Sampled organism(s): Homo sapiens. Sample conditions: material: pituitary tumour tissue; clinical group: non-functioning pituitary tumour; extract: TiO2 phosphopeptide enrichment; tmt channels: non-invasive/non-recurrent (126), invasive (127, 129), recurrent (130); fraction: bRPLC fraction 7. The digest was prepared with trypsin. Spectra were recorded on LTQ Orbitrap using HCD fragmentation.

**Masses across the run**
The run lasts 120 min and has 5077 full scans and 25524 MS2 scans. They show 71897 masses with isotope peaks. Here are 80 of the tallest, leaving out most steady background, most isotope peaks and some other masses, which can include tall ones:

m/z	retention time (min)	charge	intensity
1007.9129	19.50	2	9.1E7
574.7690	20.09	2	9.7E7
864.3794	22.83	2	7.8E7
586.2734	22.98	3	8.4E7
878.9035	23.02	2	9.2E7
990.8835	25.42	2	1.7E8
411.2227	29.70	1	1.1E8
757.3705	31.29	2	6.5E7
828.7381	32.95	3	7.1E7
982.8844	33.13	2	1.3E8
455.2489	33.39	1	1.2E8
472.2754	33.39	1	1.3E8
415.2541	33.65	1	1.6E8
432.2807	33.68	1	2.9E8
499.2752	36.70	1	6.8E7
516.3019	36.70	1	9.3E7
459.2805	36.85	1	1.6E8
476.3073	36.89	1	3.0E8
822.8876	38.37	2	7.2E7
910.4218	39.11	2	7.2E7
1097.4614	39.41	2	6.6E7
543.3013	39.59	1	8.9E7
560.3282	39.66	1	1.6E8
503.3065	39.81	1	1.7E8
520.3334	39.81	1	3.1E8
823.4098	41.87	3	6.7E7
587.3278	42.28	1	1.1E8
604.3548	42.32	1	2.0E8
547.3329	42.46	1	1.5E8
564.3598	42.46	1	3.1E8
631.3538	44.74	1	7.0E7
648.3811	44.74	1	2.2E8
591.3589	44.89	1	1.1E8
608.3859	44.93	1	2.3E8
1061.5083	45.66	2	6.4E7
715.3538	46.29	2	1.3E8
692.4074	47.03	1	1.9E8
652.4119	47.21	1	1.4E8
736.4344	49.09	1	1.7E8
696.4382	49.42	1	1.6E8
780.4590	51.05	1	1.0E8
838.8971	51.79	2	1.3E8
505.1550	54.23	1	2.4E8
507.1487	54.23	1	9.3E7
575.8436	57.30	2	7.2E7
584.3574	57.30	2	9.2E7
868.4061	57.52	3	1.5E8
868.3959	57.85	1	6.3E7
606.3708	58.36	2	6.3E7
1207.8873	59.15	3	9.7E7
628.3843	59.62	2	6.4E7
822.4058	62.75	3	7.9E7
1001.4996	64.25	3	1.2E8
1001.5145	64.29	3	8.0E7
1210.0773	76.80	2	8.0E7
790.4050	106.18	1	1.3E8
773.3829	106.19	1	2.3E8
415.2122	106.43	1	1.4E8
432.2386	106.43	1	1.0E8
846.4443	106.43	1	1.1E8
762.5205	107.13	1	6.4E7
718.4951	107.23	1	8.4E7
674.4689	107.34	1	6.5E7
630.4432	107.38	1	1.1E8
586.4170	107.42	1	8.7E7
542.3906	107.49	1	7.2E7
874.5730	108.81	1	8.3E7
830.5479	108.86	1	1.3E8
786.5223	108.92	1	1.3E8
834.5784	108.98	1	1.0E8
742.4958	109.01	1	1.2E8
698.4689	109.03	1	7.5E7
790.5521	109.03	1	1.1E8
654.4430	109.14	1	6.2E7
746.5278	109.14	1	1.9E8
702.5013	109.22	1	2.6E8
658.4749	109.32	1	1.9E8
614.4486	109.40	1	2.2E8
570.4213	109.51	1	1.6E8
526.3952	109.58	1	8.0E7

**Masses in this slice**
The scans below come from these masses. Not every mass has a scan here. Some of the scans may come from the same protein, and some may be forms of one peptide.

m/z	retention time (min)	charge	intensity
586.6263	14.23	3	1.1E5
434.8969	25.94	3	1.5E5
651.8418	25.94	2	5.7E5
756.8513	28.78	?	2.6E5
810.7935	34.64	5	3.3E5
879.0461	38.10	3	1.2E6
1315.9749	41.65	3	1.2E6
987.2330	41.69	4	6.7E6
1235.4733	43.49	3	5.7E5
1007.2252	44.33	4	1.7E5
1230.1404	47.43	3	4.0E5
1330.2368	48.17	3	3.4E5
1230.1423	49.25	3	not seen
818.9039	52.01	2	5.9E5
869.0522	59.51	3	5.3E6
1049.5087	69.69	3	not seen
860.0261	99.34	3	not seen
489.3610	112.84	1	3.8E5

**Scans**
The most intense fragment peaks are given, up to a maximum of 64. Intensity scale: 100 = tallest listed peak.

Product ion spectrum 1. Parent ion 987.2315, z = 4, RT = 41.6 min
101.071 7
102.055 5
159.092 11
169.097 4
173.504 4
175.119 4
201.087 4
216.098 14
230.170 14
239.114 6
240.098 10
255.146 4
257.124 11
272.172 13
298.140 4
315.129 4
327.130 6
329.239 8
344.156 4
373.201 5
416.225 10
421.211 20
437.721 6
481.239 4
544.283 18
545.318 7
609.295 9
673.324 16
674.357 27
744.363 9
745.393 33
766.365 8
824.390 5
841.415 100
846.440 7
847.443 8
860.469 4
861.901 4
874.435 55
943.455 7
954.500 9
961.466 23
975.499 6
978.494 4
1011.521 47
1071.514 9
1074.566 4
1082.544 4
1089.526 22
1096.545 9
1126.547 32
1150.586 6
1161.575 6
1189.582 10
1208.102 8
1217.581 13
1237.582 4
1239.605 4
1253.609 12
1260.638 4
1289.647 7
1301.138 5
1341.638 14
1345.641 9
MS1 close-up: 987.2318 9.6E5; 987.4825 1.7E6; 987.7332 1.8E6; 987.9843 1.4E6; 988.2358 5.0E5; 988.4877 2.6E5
Identified fragments: y1 = 175.12, y2 = 272.17, y4 = 416.23, y5 = 544.28, y6 = 673.32, y7 = 744.36, y8 = 841.42, y8²⁺ = 421.21, y9 = 954.50, y10 = 1011.52, y11 = 1126.55, y13 = 1341.64, y20²⁺ = 1150.59, y21²⁺ = 1208.10, y22²⁺ = 1301.14, b1 = 329.24, b3 = 545.32, b4 = 674.36, b5 = 745.39, b6 = 874.44, b7 = 961.47, b8 = 1089.53, b9 = 1217.58, b10 = 1345.64, b15²⁺ = 1096.55, b17²⁺ = 1189.58, b18²⁺ = 1253.61, y2-NH3 = 255.15, y8-NH3 = 824.39, y12-NH3 = 1237.58, b7-H2O = 943.46, b8-H2O = 1071.51, a6 = 846.44, int. PA = 169.10, int. EA = 201.09, int. SQ = 216.10, int. QQ = 257.12, int. PAE = 298.14, int. GEQ = 315.13, int. SQQ = 344.16, imm. Q = 101.07, imm. E = 102.06, imm. W = 159.09, whole tag = 230.17
Top hit: (tmt)-VSEEAESQQQWDTSK(tmt)GEQVSQN(deam)GLPAEQGSPR - 0.99
Protein: Spectrin beta chain, non-erythrocytic 1 (SPTBN1, Q01082)

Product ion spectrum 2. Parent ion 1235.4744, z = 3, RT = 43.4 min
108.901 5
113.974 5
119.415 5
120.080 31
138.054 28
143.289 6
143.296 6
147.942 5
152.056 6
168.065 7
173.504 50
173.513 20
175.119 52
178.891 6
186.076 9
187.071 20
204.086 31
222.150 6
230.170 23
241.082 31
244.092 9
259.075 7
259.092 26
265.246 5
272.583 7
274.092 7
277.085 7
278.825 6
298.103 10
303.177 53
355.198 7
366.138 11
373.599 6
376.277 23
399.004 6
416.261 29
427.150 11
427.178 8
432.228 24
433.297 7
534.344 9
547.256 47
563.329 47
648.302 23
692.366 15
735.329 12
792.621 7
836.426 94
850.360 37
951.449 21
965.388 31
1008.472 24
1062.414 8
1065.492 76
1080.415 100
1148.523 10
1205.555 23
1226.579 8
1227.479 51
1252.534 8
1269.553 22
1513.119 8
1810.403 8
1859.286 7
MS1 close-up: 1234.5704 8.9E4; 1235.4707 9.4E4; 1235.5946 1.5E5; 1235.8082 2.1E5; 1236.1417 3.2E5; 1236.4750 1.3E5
Identified fragments: y1 = 175.12, y2 = 303.18, y3 = 416.26, y4 = 563.33, y5 = 692.37, y7 = 836.43, y8 = 951.45, y9 = 1008.47, y10 = 1065.49, y12 = 1269.55, b2 = 432.23, b3 = 547.26, b4 = 648.30, b5 = 735.33, b6 = 850.36, b7 = 965.39, b8 = 1080.42, b9 = 1227.48, y11-CH4SO = 1148.52, y12-CH4SO = 1205.56, y12-NH3 = 1252.53, int. EG = 187.07, int. EE-H2O = 241.08, int. EGG = 244.09, int. M(ox)E-H2O = 259.08, int. EE = 259.09, int. M(ox)E = 277.09, imm. F = 120.08, whole tag = 230.17
Top hit: (tmt)-SDDTSDDDFM(ox)EEGGEEDGGSDGM(ox)GGDGSEFLQR - 0.99
Protein: Protein HEXIM1 (HEXIM1, O94992)

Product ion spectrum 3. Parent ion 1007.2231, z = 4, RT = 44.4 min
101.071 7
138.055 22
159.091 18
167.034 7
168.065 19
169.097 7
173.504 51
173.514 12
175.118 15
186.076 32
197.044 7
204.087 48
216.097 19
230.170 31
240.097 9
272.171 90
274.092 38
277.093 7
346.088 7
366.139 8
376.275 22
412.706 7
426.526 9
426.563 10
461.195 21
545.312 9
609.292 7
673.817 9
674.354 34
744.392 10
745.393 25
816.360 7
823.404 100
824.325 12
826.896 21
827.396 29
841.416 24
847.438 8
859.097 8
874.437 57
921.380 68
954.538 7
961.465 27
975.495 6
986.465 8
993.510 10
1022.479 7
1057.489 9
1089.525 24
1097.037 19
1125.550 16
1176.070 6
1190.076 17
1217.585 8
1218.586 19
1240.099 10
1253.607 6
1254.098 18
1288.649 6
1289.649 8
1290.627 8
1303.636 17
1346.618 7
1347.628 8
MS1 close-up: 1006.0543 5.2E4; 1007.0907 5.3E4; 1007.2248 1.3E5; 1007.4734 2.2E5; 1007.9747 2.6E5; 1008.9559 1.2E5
Identified fragments: y1 = 175.12, y2 = 272.17, y7 = 824.33, y8 = 921.38, y8²⁺ = 461.20, y20²⁺ = 1190.08, b3 = 545.31, b4 = 674.35, b5 = 745.39, b6 = 874.44, b7 = 961.47, b8 = 1089.53, b9 = 1217.59, b18²⁺ = 1253.61, y8-H3PO4 = 823.40, y10-H3PO4 = 993.51, int. PA = 169.10, int. SQ = 216.10, imm. Q = 101.07, imm. W = 159.09, whole tag = 230.17, b9 13C = 1218.59, b18²⁺ 13C = 1254.10
Top hit: (tmt)-VSEEAESQQQWDTSK(tmt)GEQVSQNGLPAEQGS(ph)PR at M+1 - 0.65; or (tmt)-VSEEAESQQQ(deam)WDTSK(tmt)GEQVS(ph)QNGLPAEQGSPR - 0.20
Protein: Spectrin beta chain, non-erythrocytic 1 (SPTBN1, Q01082)

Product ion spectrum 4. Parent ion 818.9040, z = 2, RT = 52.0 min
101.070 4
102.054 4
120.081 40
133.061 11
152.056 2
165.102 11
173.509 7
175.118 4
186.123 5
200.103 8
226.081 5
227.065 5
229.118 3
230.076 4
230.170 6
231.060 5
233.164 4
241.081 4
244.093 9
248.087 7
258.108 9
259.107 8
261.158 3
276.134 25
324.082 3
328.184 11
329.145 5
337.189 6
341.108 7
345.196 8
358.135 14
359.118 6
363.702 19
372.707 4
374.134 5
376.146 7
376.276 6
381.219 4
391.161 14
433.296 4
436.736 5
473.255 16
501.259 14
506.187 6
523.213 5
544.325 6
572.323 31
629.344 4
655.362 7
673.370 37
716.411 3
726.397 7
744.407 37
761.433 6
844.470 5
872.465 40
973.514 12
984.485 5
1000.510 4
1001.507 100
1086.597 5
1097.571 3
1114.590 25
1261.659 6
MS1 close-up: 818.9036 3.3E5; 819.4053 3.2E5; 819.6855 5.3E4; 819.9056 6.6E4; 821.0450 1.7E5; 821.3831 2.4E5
Identified fragments: y1 = 133.06, y2 = 248.09, y3 = 376.15, y4 = 523.21, b1 = 345.20, b2 = 473.26, b3 = 572.32, b4 = 673.37, b5 = 744.41, b6 = 872.47, b7 = 1001.51, b8 = 1114.59, b9 = 1261.66, y2-H2O = 230.08, y2-NH3 = 231.06, y3-H2O = 358.14, y3-NH3 = 359.12, y4-NH3 = 506.19, b4-H2O = 655.36, b5-H2O = 726.40, b7-NH3 = 984.49, b8-NH3 = 1097.57, a3 = 544.33, a5 = 716.41, a6 = 844.47, a7 = 973.51, a8 = 1086.60, int. AQ = 200.10, int. IF-CO = 233.16, int. QD = 244.09, int. QE = 258.11, int. IF = 261.16, int. FQ = 276.13, int. AQE = 329.15, int. FQD = 391.16, imm. Q = 101.07, imm. E = 102.05, imm. F = 120.08, whole tag = 230.17
Top hit: (tmt)-DQVTAQEIFQDN - 0.99
Protein: X-ray repair cross-complementing protein 5 (XRCC5, P13010)

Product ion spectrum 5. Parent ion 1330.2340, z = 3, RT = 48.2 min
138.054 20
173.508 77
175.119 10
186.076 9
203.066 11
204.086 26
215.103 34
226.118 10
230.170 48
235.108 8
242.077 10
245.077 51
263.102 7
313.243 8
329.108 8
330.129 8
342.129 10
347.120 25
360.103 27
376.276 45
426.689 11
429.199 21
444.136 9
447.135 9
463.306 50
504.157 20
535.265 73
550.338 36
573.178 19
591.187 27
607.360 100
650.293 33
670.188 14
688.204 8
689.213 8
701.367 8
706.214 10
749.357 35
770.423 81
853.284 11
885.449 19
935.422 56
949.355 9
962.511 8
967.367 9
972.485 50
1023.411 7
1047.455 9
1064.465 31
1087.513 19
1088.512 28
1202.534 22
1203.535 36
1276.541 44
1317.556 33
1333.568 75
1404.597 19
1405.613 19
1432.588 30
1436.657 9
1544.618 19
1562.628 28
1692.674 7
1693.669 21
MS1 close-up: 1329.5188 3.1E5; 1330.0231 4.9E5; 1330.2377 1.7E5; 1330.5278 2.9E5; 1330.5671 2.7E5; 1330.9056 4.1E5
Identified fragments: y1 = 175.12, y4 = 535.27, y5 = 650.29, y6 = 749.36, y8 = 935.42, y9 = 1064.47, y11 = 1276.54, y12 = 1333.57, y13 = 1404.60, b2 = 215.10, b4 = 429.20, b10 = 1436.66, b24²⁺ = 1405.61, y20-NH3²⁺ = 1023.41, int. AGP = 226.12, int. DVD = 330.13, int. PDE = 342.13, whole tag = 230.17
Top hit: VDVDEYDENK(tmt)FVDEEDGGDGQAGPDEGEVDSC(cam)LR - 0.90
Protein: Actin-related protein 2/3 complex subunit 5 (ARPC5, O15511)

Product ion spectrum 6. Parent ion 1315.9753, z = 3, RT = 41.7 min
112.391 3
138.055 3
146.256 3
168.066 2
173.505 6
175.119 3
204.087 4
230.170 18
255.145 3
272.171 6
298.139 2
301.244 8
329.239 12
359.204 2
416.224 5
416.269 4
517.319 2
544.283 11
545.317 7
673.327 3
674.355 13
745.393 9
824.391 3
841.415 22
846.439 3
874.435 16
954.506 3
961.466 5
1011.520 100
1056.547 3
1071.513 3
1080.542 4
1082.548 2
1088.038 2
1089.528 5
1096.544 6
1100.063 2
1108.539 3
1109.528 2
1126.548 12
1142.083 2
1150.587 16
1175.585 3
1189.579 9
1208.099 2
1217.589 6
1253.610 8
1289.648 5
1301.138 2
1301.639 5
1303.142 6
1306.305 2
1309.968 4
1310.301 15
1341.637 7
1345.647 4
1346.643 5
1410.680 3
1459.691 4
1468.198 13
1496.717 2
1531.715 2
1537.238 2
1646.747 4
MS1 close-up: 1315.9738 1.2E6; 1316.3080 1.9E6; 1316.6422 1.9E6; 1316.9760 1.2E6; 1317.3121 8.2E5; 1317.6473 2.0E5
The same neutral mass as scan 1, at another charge and at about the same time. The peaks in common include scan 1's y8, y9, y10, y11, y13, y20²⁺, y21²⁺ and y22²⁺.
Identified fragments: y1 = 175.12, y2 = 272.17, y3 = 359.20, y4 = 416.22, y5 = 544.28, y6 = 673.33, y8 = 841.42, y9 = 954.51, y10 = 1011.52, y11 = 1126.55, y13 = 1341.64, y18²⁺ = 1056.55, y19²⁺ = 1100.06, y20²⁺ = 1150.59, y21²⁺ = 1208.10, y22²⁺ = 1301.14, b1 = 329.24, b2 = 416.27, b3 = 545.32, b4 = 674.36, b5 = 745.39, b6 = 874.44, b7 = 961.47, b8 = 1089.53, b9 = 1217.59, b10 = 1345.65, b11 = 1531.72, b12 = 1646.75, b15²⁺ = 1096.54, b17²⁺ = 1189.58, b18²⁺ = 1253.61, b19²⁺ = 1303.14, b21²⁺ = 1410.68, b22²⁺ = 1468.20, b23²⁺ = 1496.72, y2-NH3 = 255.15, y8-NH3 = 824.39, y11-H2O = 1108.54, y11-NH3 = 1109.53, y20-NH3²⁺ = 1142.08, b8-H2O = 1071.51, b15-NH3²⁺ = 1088.04, b22-NH3²⁺ = 1459.69, a1 = 301.24, a3 = 517.32, a6 = 846.44, parent-H2O³⁺ = 1309.97, parent-NH3³⁺ = 1310.30, int. PAE = 298.14, whole tag = 230.17, y22²⁺ 13C = 1301.64, b10 13C = 1346.64
Top hit: (tmt)-VSEEAESQQQWDTSK(tmt)GEQVSQN(deam)GLPAEQGSPR - 0.99
Protein: Spectrin beta chain, non-erythrocytic 1 (SPTBN1, Q01082)

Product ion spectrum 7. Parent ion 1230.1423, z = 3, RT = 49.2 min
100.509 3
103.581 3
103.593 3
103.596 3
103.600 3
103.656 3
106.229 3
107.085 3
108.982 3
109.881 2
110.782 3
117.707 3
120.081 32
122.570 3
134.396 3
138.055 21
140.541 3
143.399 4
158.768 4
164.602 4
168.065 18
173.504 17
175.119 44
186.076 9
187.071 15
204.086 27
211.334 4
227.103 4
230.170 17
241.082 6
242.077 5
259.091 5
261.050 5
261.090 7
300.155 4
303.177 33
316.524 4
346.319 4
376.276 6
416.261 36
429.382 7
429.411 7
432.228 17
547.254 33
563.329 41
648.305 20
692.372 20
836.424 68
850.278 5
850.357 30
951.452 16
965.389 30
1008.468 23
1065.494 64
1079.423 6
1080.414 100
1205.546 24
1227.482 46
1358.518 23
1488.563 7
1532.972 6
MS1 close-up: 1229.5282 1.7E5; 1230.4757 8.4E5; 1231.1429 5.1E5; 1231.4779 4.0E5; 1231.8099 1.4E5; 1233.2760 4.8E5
Compared with scan 2, this peptide measures about 16.00 Da lighter. Recurring here: scan 2's y2, y3, y4, y5, y7, y8, y9 and y10.
Identified fragments: y1 = 175.12, y2 = 303.18, y3 = 416.26, y4 = 563.33, y5 = 692.37, y7 = 836.42, y8 = 951.45, y9 = 1008.47, y10 = 1065.49, b2 = 432.23, b3 = 547.25, b4 = 648.31, b6 = 850.36, b7 = 965.39, b8 = 1080.41, b9 = 1227.48, b10 = 1358.52, y12-CH4SO = 1205.55, int. EG = 187.07, int. EE-H2O = 241.08, int. EE = 259.09, int. ME = 261.09, imm. F = 120.08, whole tag = 230.17
Top hit: (tmt)-SDDTSDDDFMEEGGEEDGGSDGM(ox)GGDGSEFLQR - 0.95; or (tmt)-SDDTSDDDFM(ox)EEGGEEDGGSDGMGGDGSEFLQR - 0.05
The doubt is over which residue is modified.
Protein: Protein HEXIM1 (HEXIM1, O94992)

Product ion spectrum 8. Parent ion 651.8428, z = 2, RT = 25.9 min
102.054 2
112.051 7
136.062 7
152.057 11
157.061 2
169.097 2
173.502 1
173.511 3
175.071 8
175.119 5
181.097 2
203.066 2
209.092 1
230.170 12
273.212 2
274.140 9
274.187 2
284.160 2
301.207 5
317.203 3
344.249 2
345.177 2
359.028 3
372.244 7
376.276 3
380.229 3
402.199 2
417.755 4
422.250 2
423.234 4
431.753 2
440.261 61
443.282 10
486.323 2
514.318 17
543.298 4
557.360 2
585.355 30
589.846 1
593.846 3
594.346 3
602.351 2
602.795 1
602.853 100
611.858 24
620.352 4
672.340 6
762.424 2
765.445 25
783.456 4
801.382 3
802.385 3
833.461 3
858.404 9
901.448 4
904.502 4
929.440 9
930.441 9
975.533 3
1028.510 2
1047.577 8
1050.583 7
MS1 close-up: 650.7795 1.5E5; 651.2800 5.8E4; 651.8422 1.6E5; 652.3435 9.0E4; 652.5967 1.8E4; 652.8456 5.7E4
Identified fragments: y1 = 175.12, y4 = 440.26, b1 = 301.21, b2 = 372.24, b3 = 443.28, b4 = 514.32, b5 = 585.36, y4-H2O = 422.25, y4-NH3 = 423.23, y6-H3PO4 = 620.35, y8-H3PO4 = 762.42, y9-H3PO4 = 833.46, y10-H3PO4 = 904.50, b7-H3PO4 = 765.45, a1 = 273.21, a2 = 344.25, a4 = 486.32, a5 = 557.36, parent-H3PO4²⁺ = 602.85, int. AP = 169.10, whole tag = 230.17
Top hit: (tmt)-AAAAAPT(ph)PPAR - 0.99
Protein: Serine/arginine repetitive matrix protein 3 (SRRM3, A6NNA2)

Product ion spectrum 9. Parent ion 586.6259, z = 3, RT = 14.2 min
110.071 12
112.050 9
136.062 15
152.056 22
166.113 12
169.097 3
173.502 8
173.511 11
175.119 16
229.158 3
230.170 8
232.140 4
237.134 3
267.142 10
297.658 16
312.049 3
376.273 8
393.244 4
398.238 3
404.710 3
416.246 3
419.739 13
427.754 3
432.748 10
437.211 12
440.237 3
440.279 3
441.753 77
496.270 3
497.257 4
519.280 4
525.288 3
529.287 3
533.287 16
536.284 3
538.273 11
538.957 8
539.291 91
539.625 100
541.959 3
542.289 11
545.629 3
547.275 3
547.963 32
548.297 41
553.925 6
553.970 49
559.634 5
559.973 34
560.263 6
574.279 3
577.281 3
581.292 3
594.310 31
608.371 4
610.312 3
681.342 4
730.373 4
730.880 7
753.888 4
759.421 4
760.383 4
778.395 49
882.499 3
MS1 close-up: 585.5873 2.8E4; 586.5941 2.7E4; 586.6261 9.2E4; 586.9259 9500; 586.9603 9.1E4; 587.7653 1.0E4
Identified fragments: y1 = 175.12, y2 = 232.14, y4 = 440.24, y5 = 497.26, y6 = 594.31, y6²⁺ = 297.66, y7 = 681.34, y8 = 778.40, b2²⁺ = 229.16, y6-NH3 = 577.28, y8-H2O = 760.38, b2-NH3 = 440.28, b4-NH3 = 608.37, b6-H2O²⁺ = 398.24, b7-H3PO4 = 882.50, b7-H3PO4²⁺ = 441.75, parent-H3PO4³⁺ = 553.97, imm. H = 110.07, whole tag = 230.17
Top hit: (tmt)-ARPASTS(ph)PSPGAHGR - 0.65; or (tmt)-ARPAS(ph)TSPSPGAHGR - 0.20; or (tmt)-ARPAST(ph)SPSPGAHGR - 0.15
The doubt is over which residue is modified.
Protein: Serine/arginine repetitive matrix protein 3 (SRRM3, A6NNA2)

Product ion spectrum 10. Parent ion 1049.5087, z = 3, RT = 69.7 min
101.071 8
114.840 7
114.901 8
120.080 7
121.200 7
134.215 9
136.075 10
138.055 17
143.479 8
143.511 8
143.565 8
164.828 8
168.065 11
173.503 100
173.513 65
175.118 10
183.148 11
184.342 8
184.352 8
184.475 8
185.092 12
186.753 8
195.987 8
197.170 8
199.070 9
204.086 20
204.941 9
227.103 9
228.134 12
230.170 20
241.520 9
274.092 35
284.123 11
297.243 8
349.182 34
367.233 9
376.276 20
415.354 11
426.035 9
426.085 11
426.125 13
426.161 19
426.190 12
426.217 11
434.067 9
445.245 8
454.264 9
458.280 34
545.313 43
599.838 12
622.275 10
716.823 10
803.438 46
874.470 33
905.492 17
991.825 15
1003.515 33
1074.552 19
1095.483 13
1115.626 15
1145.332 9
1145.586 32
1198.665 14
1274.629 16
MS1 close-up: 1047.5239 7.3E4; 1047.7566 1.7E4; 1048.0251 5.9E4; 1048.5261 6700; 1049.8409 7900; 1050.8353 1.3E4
Identified fragments: y1 = 175.12, y3 = 349.18, y8 = 803.44, y9 = 874.47, y10 = 1003.52, y11 = 1074.55, y12 = 1145.59, y13 = 1274.63, b2 = 458.28, b3 = 545.31, b7-H3PO4 = 905.49, b9-H3PO4 = 1115.63, whole tag = 230.17
Top hit: (tmt)-LDSPPPS(ph)PITEASEAAEAAEAGNLAVSSR - 0.90
Protein: 182 kDa tankyrase-1-binding protein (TNKS1BP1, Q9C0C2)

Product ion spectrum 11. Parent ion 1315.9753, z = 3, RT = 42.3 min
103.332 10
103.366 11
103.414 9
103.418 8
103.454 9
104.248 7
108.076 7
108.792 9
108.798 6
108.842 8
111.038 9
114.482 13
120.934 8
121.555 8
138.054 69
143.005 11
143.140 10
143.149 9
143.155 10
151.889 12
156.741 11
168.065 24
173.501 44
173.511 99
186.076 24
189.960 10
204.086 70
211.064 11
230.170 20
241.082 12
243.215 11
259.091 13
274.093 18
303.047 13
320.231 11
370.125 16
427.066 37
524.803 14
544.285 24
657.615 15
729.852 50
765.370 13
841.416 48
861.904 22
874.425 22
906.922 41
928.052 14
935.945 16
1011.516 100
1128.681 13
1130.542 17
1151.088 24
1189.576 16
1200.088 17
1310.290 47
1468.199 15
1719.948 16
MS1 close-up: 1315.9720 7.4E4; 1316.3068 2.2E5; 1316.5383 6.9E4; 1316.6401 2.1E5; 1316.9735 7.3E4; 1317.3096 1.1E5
The same precursor as scan 6. Recurring here: that scan's b6, b17²⁺, b22²⁺, y5, y8 and y10.
Identified fragments: y5 = 544.29, y8 = 841.42, y10 = 1011.52, b6 = 874.43, b17²⁺ = 1189.58, b22²⁺ = 1468.20, parent-NH3³⁺ = 1310.29, whole tag = 230.17
Top hit: (tmt)-VSEEAESQQQWDTSK(tmt)GEQVSQN(deam)GLPAEQGSPR - 0.60
Protein: Spectrin beta chain, non-erythrocytic 1 (SPTBN1, Q01082), if the peptide is right

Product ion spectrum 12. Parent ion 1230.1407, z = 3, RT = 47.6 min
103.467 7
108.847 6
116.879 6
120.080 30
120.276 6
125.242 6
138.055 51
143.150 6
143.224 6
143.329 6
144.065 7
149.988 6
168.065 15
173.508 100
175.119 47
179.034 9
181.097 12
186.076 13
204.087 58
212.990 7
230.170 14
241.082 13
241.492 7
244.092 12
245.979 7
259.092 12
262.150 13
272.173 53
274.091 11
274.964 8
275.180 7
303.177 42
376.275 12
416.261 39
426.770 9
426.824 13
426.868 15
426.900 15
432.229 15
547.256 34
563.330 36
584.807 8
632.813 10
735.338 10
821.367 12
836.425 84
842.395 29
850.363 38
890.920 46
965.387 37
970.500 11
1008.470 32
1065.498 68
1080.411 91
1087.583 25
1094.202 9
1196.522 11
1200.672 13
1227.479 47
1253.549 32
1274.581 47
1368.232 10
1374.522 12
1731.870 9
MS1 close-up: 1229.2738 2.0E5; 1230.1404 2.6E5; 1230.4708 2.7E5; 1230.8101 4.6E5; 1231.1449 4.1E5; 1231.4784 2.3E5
Same precursor as scan 7, but 2 min earlier. A modification may sit on another residue here, which would move the fragments between the two sites. Shared peaks include scan 7's b9, y1, y2, y3, y4, y7, y9 and y10.
Identified fragments: y1 = 175.12, y2 = 303.18, y3 = 416.26, y4 = 563.33, y7 = 836.43, y9 = 1008.47, y10 = 1065.50, y11 = 1196.52, y12 = 1253.55, b2 = 432.23, b3 = 547.26, b5 = 735.34, b6 = 850.36, b7 = 965.39, b8 = 1080.41, b9 = 1227.48, b10 = 1374.52, int. EE-H2O = 241.08, int. EGG = 244.09, int. EE = 259.09, imm. F = 120.08, whole tag = 230.17
Top hit: (tmt)-SDDTSDDDFM(ox)EEGGEEDGGSDGMGGDGSEFLQR - 0.99
Protein: Protein HEXIM1 (HEXIM1, O94992)

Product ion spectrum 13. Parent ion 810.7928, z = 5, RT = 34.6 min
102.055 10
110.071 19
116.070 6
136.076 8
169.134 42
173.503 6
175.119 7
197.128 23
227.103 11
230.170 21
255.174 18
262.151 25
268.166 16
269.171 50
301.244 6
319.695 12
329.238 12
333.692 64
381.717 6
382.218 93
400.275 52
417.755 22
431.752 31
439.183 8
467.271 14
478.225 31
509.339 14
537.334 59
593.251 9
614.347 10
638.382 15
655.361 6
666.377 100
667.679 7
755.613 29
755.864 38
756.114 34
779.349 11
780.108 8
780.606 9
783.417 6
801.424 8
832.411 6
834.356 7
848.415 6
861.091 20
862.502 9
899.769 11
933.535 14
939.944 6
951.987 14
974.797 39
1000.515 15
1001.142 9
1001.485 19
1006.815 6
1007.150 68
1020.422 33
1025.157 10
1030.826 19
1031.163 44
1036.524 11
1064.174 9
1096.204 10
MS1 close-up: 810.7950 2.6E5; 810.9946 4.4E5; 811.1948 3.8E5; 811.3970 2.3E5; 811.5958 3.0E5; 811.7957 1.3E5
Identified fragments: y1 = 175.12, y2 = 262.15, y4 = 478.23, y5 = 593.25, b1 = 329.24, b2 = 400.28, b3 = 537.33, b3²⁺ = 269.17, b4 = 666.38, b4²⁺ = 333.69, b5²⁺ = 382.22, b6 = 862.50, b6²⁺ = 431.75, b7 = 933.54, b7²⁺ = 467.27, y8-H3PO4 = 834.36, y10-H3PO4 = 1020.42, y16-H3PO4²⁺ = 939.94, a1 = 301.24, a3 = 509.34, a4 = 638.38, int. PV-CO = 169.13, int. PV = 197.13, int. EP = 227.10, int. PVA = 268.17, int. PPED = 439.18, imm. E = 102.06, imm. H = 110.07, whole tag = 230.17
Top hit: (tmt)-VAHEPVAPPEDK(tmt)ESESEAK(tmt)VDGETAS(ph)DSESR - 0.65; or (tmt)-VAHEPVAPPEDK(tmt)ESESEAK(tmt)VDGET(ph)ASDSESR - 0.25
The doubt is over which residue is modified.
Protein: Phosphatidate cytidylyltransferase 2 (CDS2, O95674)

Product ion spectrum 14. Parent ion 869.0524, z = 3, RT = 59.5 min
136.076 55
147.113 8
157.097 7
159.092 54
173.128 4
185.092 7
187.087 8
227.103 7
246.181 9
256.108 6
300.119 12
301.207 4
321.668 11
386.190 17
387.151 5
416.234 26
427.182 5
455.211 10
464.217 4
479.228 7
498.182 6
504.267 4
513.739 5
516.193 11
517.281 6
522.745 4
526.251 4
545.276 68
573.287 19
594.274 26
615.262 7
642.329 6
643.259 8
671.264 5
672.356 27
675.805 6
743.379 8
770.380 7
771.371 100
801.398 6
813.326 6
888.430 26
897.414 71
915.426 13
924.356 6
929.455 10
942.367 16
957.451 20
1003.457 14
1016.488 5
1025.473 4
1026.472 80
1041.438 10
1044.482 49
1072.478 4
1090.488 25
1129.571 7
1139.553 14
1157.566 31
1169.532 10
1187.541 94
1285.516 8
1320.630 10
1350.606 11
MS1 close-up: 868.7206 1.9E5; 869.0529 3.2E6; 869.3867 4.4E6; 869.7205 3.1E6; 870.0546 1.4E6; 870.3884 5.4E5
Identified fragments: no ion series assigned
Top hit: unknown

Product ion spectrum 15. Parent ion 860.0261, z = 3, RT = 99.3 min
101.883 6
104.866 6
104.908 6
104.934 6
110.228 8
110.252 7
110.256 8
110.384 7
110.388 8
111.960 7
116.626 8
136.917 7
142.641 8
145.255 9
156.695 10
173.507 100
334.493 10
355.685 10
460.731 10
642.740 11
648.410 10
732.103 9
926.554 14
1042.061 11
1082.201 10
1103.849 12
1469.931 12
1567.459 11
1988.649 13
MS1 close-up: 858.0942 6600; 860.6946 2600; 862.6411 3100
Identified fragments: no ion series assigned
Top hit: no reliable match

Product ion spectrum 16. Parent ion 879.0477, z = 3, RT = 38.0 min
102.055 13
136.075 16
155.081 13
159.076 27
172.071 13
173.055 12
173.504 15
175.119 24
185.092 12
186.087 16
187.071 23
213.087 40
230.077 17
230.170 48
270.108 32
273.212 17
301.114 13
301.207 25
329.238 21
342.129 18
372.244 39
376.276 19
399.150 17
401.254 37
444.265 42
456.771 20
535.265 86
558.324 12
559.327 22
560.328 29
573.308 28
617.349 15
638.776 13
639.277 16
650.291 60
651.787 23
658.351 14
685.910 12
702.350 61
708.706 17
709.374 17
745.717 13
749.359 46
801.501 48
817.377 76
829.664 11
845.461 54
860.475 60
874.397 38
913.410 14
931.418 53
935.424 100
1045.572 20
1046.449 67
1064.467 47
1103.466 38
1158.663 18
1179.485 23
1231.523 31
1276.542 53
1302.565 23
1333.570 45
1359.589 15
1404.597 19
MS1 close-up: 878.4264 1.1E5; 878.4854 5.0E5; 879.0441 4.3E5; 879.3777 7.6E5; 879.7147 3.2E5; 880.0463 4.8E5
Against scan 5, the neutral mass is about 1353.56 Da lighter. The peaks in common include that scan's y4, y5, y6, y8, y9, y11, y12 and y13.
Identified fragments: y1 = 175.12, y4 = 535.27, y5 = 650.29, y6 = 749.36, y8 = 935.42, y9 = 1064.47, y10 = 1179.49, y11 = 1276.54, y11²⁺ = 638.78, y12 = 1333.57, y13 = 1404.60, b1 = 329.24, b2 = 444.27, b3 = 573.31, b4 = 702.35, b5 = 817.38, b6 = 874.40, b7 = 931.42, b8 = 1046.45, b9 = 1103.47, b10 = 1231.52, b11 = 1302.57, b12 = 1359.59, b7-H2O = 913.41, int. GP = 155.08, int. EG-CO = 159.08, int. DG = 173.06, int. PD-CO = 185.09, int. GQ = 186.09, int. EG = 187.07, int. PD = 213.09, int. DGG = 230.08, int. GPD = 270.11, int. DGQ = 301.11, int. PDE = 342.13, int. GPDE = 399.15, imm. E = 102.06, whole tag = 230.17, y11²⁺ 13C = 639.28
Top hit: (tmt)-VDEEDGGDGQAGPDEGEVDSC(cam)LR - 0.99
Protein: Actin-related protein 2/3 complex subunit 5 (ARPC5, O15511)

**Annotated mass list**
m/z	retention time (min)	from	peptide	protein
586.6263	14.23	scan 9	(tmt)-ARPASTS(ph)PSPGAHGR (site uncertain)	SRRM3
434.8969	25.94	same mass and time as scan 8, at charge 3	(tmt)-AAAAAPT(ph)PPAR	SRRM3
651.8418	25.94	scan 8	(tmt)-AAAAAPT(ph)PPAR	SRRM3
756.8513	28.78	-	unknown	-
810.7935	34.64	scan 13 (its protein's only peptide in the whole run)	(tmt)-VAHEPVAPPEDK(tmt)ESESEAK(tmt)VDGETAS(ph)DSESR (site uncertain)	CDS2 (rests on one peptide)
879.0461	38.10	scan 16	(tmt)-VDEEDGGDGQAGPDEGEVDSC(cam)LR	ARPC5
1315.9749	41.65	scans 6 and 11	(tmt)-VSEEAESQQQWDTSK(tmt)GEQVSQN(deam)GLPAEQGSPR	SPTBN1
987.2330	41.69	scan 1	(tmt)-VSEEAESQQQWDTSK(tmt)GEQVSQN(deam)GLPAEQGSPR	SPTBN1
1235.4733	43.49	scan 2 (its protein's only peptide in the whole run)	(tmt)-SDDTSDDDFM(ox)EEGGEEDGGSDGM(ox)GGDGSEFLQR	HEXIM1 (rests on one peptide)
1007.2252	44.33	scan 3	(tmt)-VSEEAESQQQWDTSK(tmt)GEQVSQNGLPAEQGS(ph)PR at M+1 (modification uncertain)	SPTBN1
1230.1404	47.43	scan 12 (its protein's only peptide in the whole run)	(tmt)-SDDTSDDDFM(ox)EEGGEEDGGSDGMGGDGSEFLQR	HEXIM1 (rests on one peptide)
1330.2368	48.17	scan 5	VDVDEYDENK(tmt)FVDEEDGGDGQAGPDEGEVDSC(cam)LR	ARPC5
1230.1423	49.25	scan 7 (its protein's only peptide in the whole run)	(tmt)-SDDTSDDDFMEEGGEEDGGSDGM(ox)GGDGSEFLQR (site uncertain)	HEXIM1 (rests on one peptide)
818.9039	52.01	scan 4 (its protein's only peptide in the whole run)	(tmt)-DQVTAQEIFQDN	XRCC5 (rests on one peptide)
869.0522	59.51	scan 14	unknown	-
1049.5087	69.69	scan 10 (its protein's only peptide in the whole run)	(tmt)-LDSPPPS(ph)PITEASEAAEAAEAGNLAVSSR	TNKS1BP1 (rests on one peptide)
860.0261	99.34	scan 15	unknown	-
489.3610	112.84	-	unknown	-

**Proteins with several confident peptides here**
- Scans 5 and 16: 2 peptides of Actin-related protein 2/3 complex subunit 5 (ARPC5, O15511). These scans cover residues 14-47 of its 151 residues.
- Scans 8 and 9: 2 peptides of Serine/arginine repetitive matrix protein 3 (SRRM3, A6NNA2). These scans cover residues 349-359 and 465-479 of its 597 residues.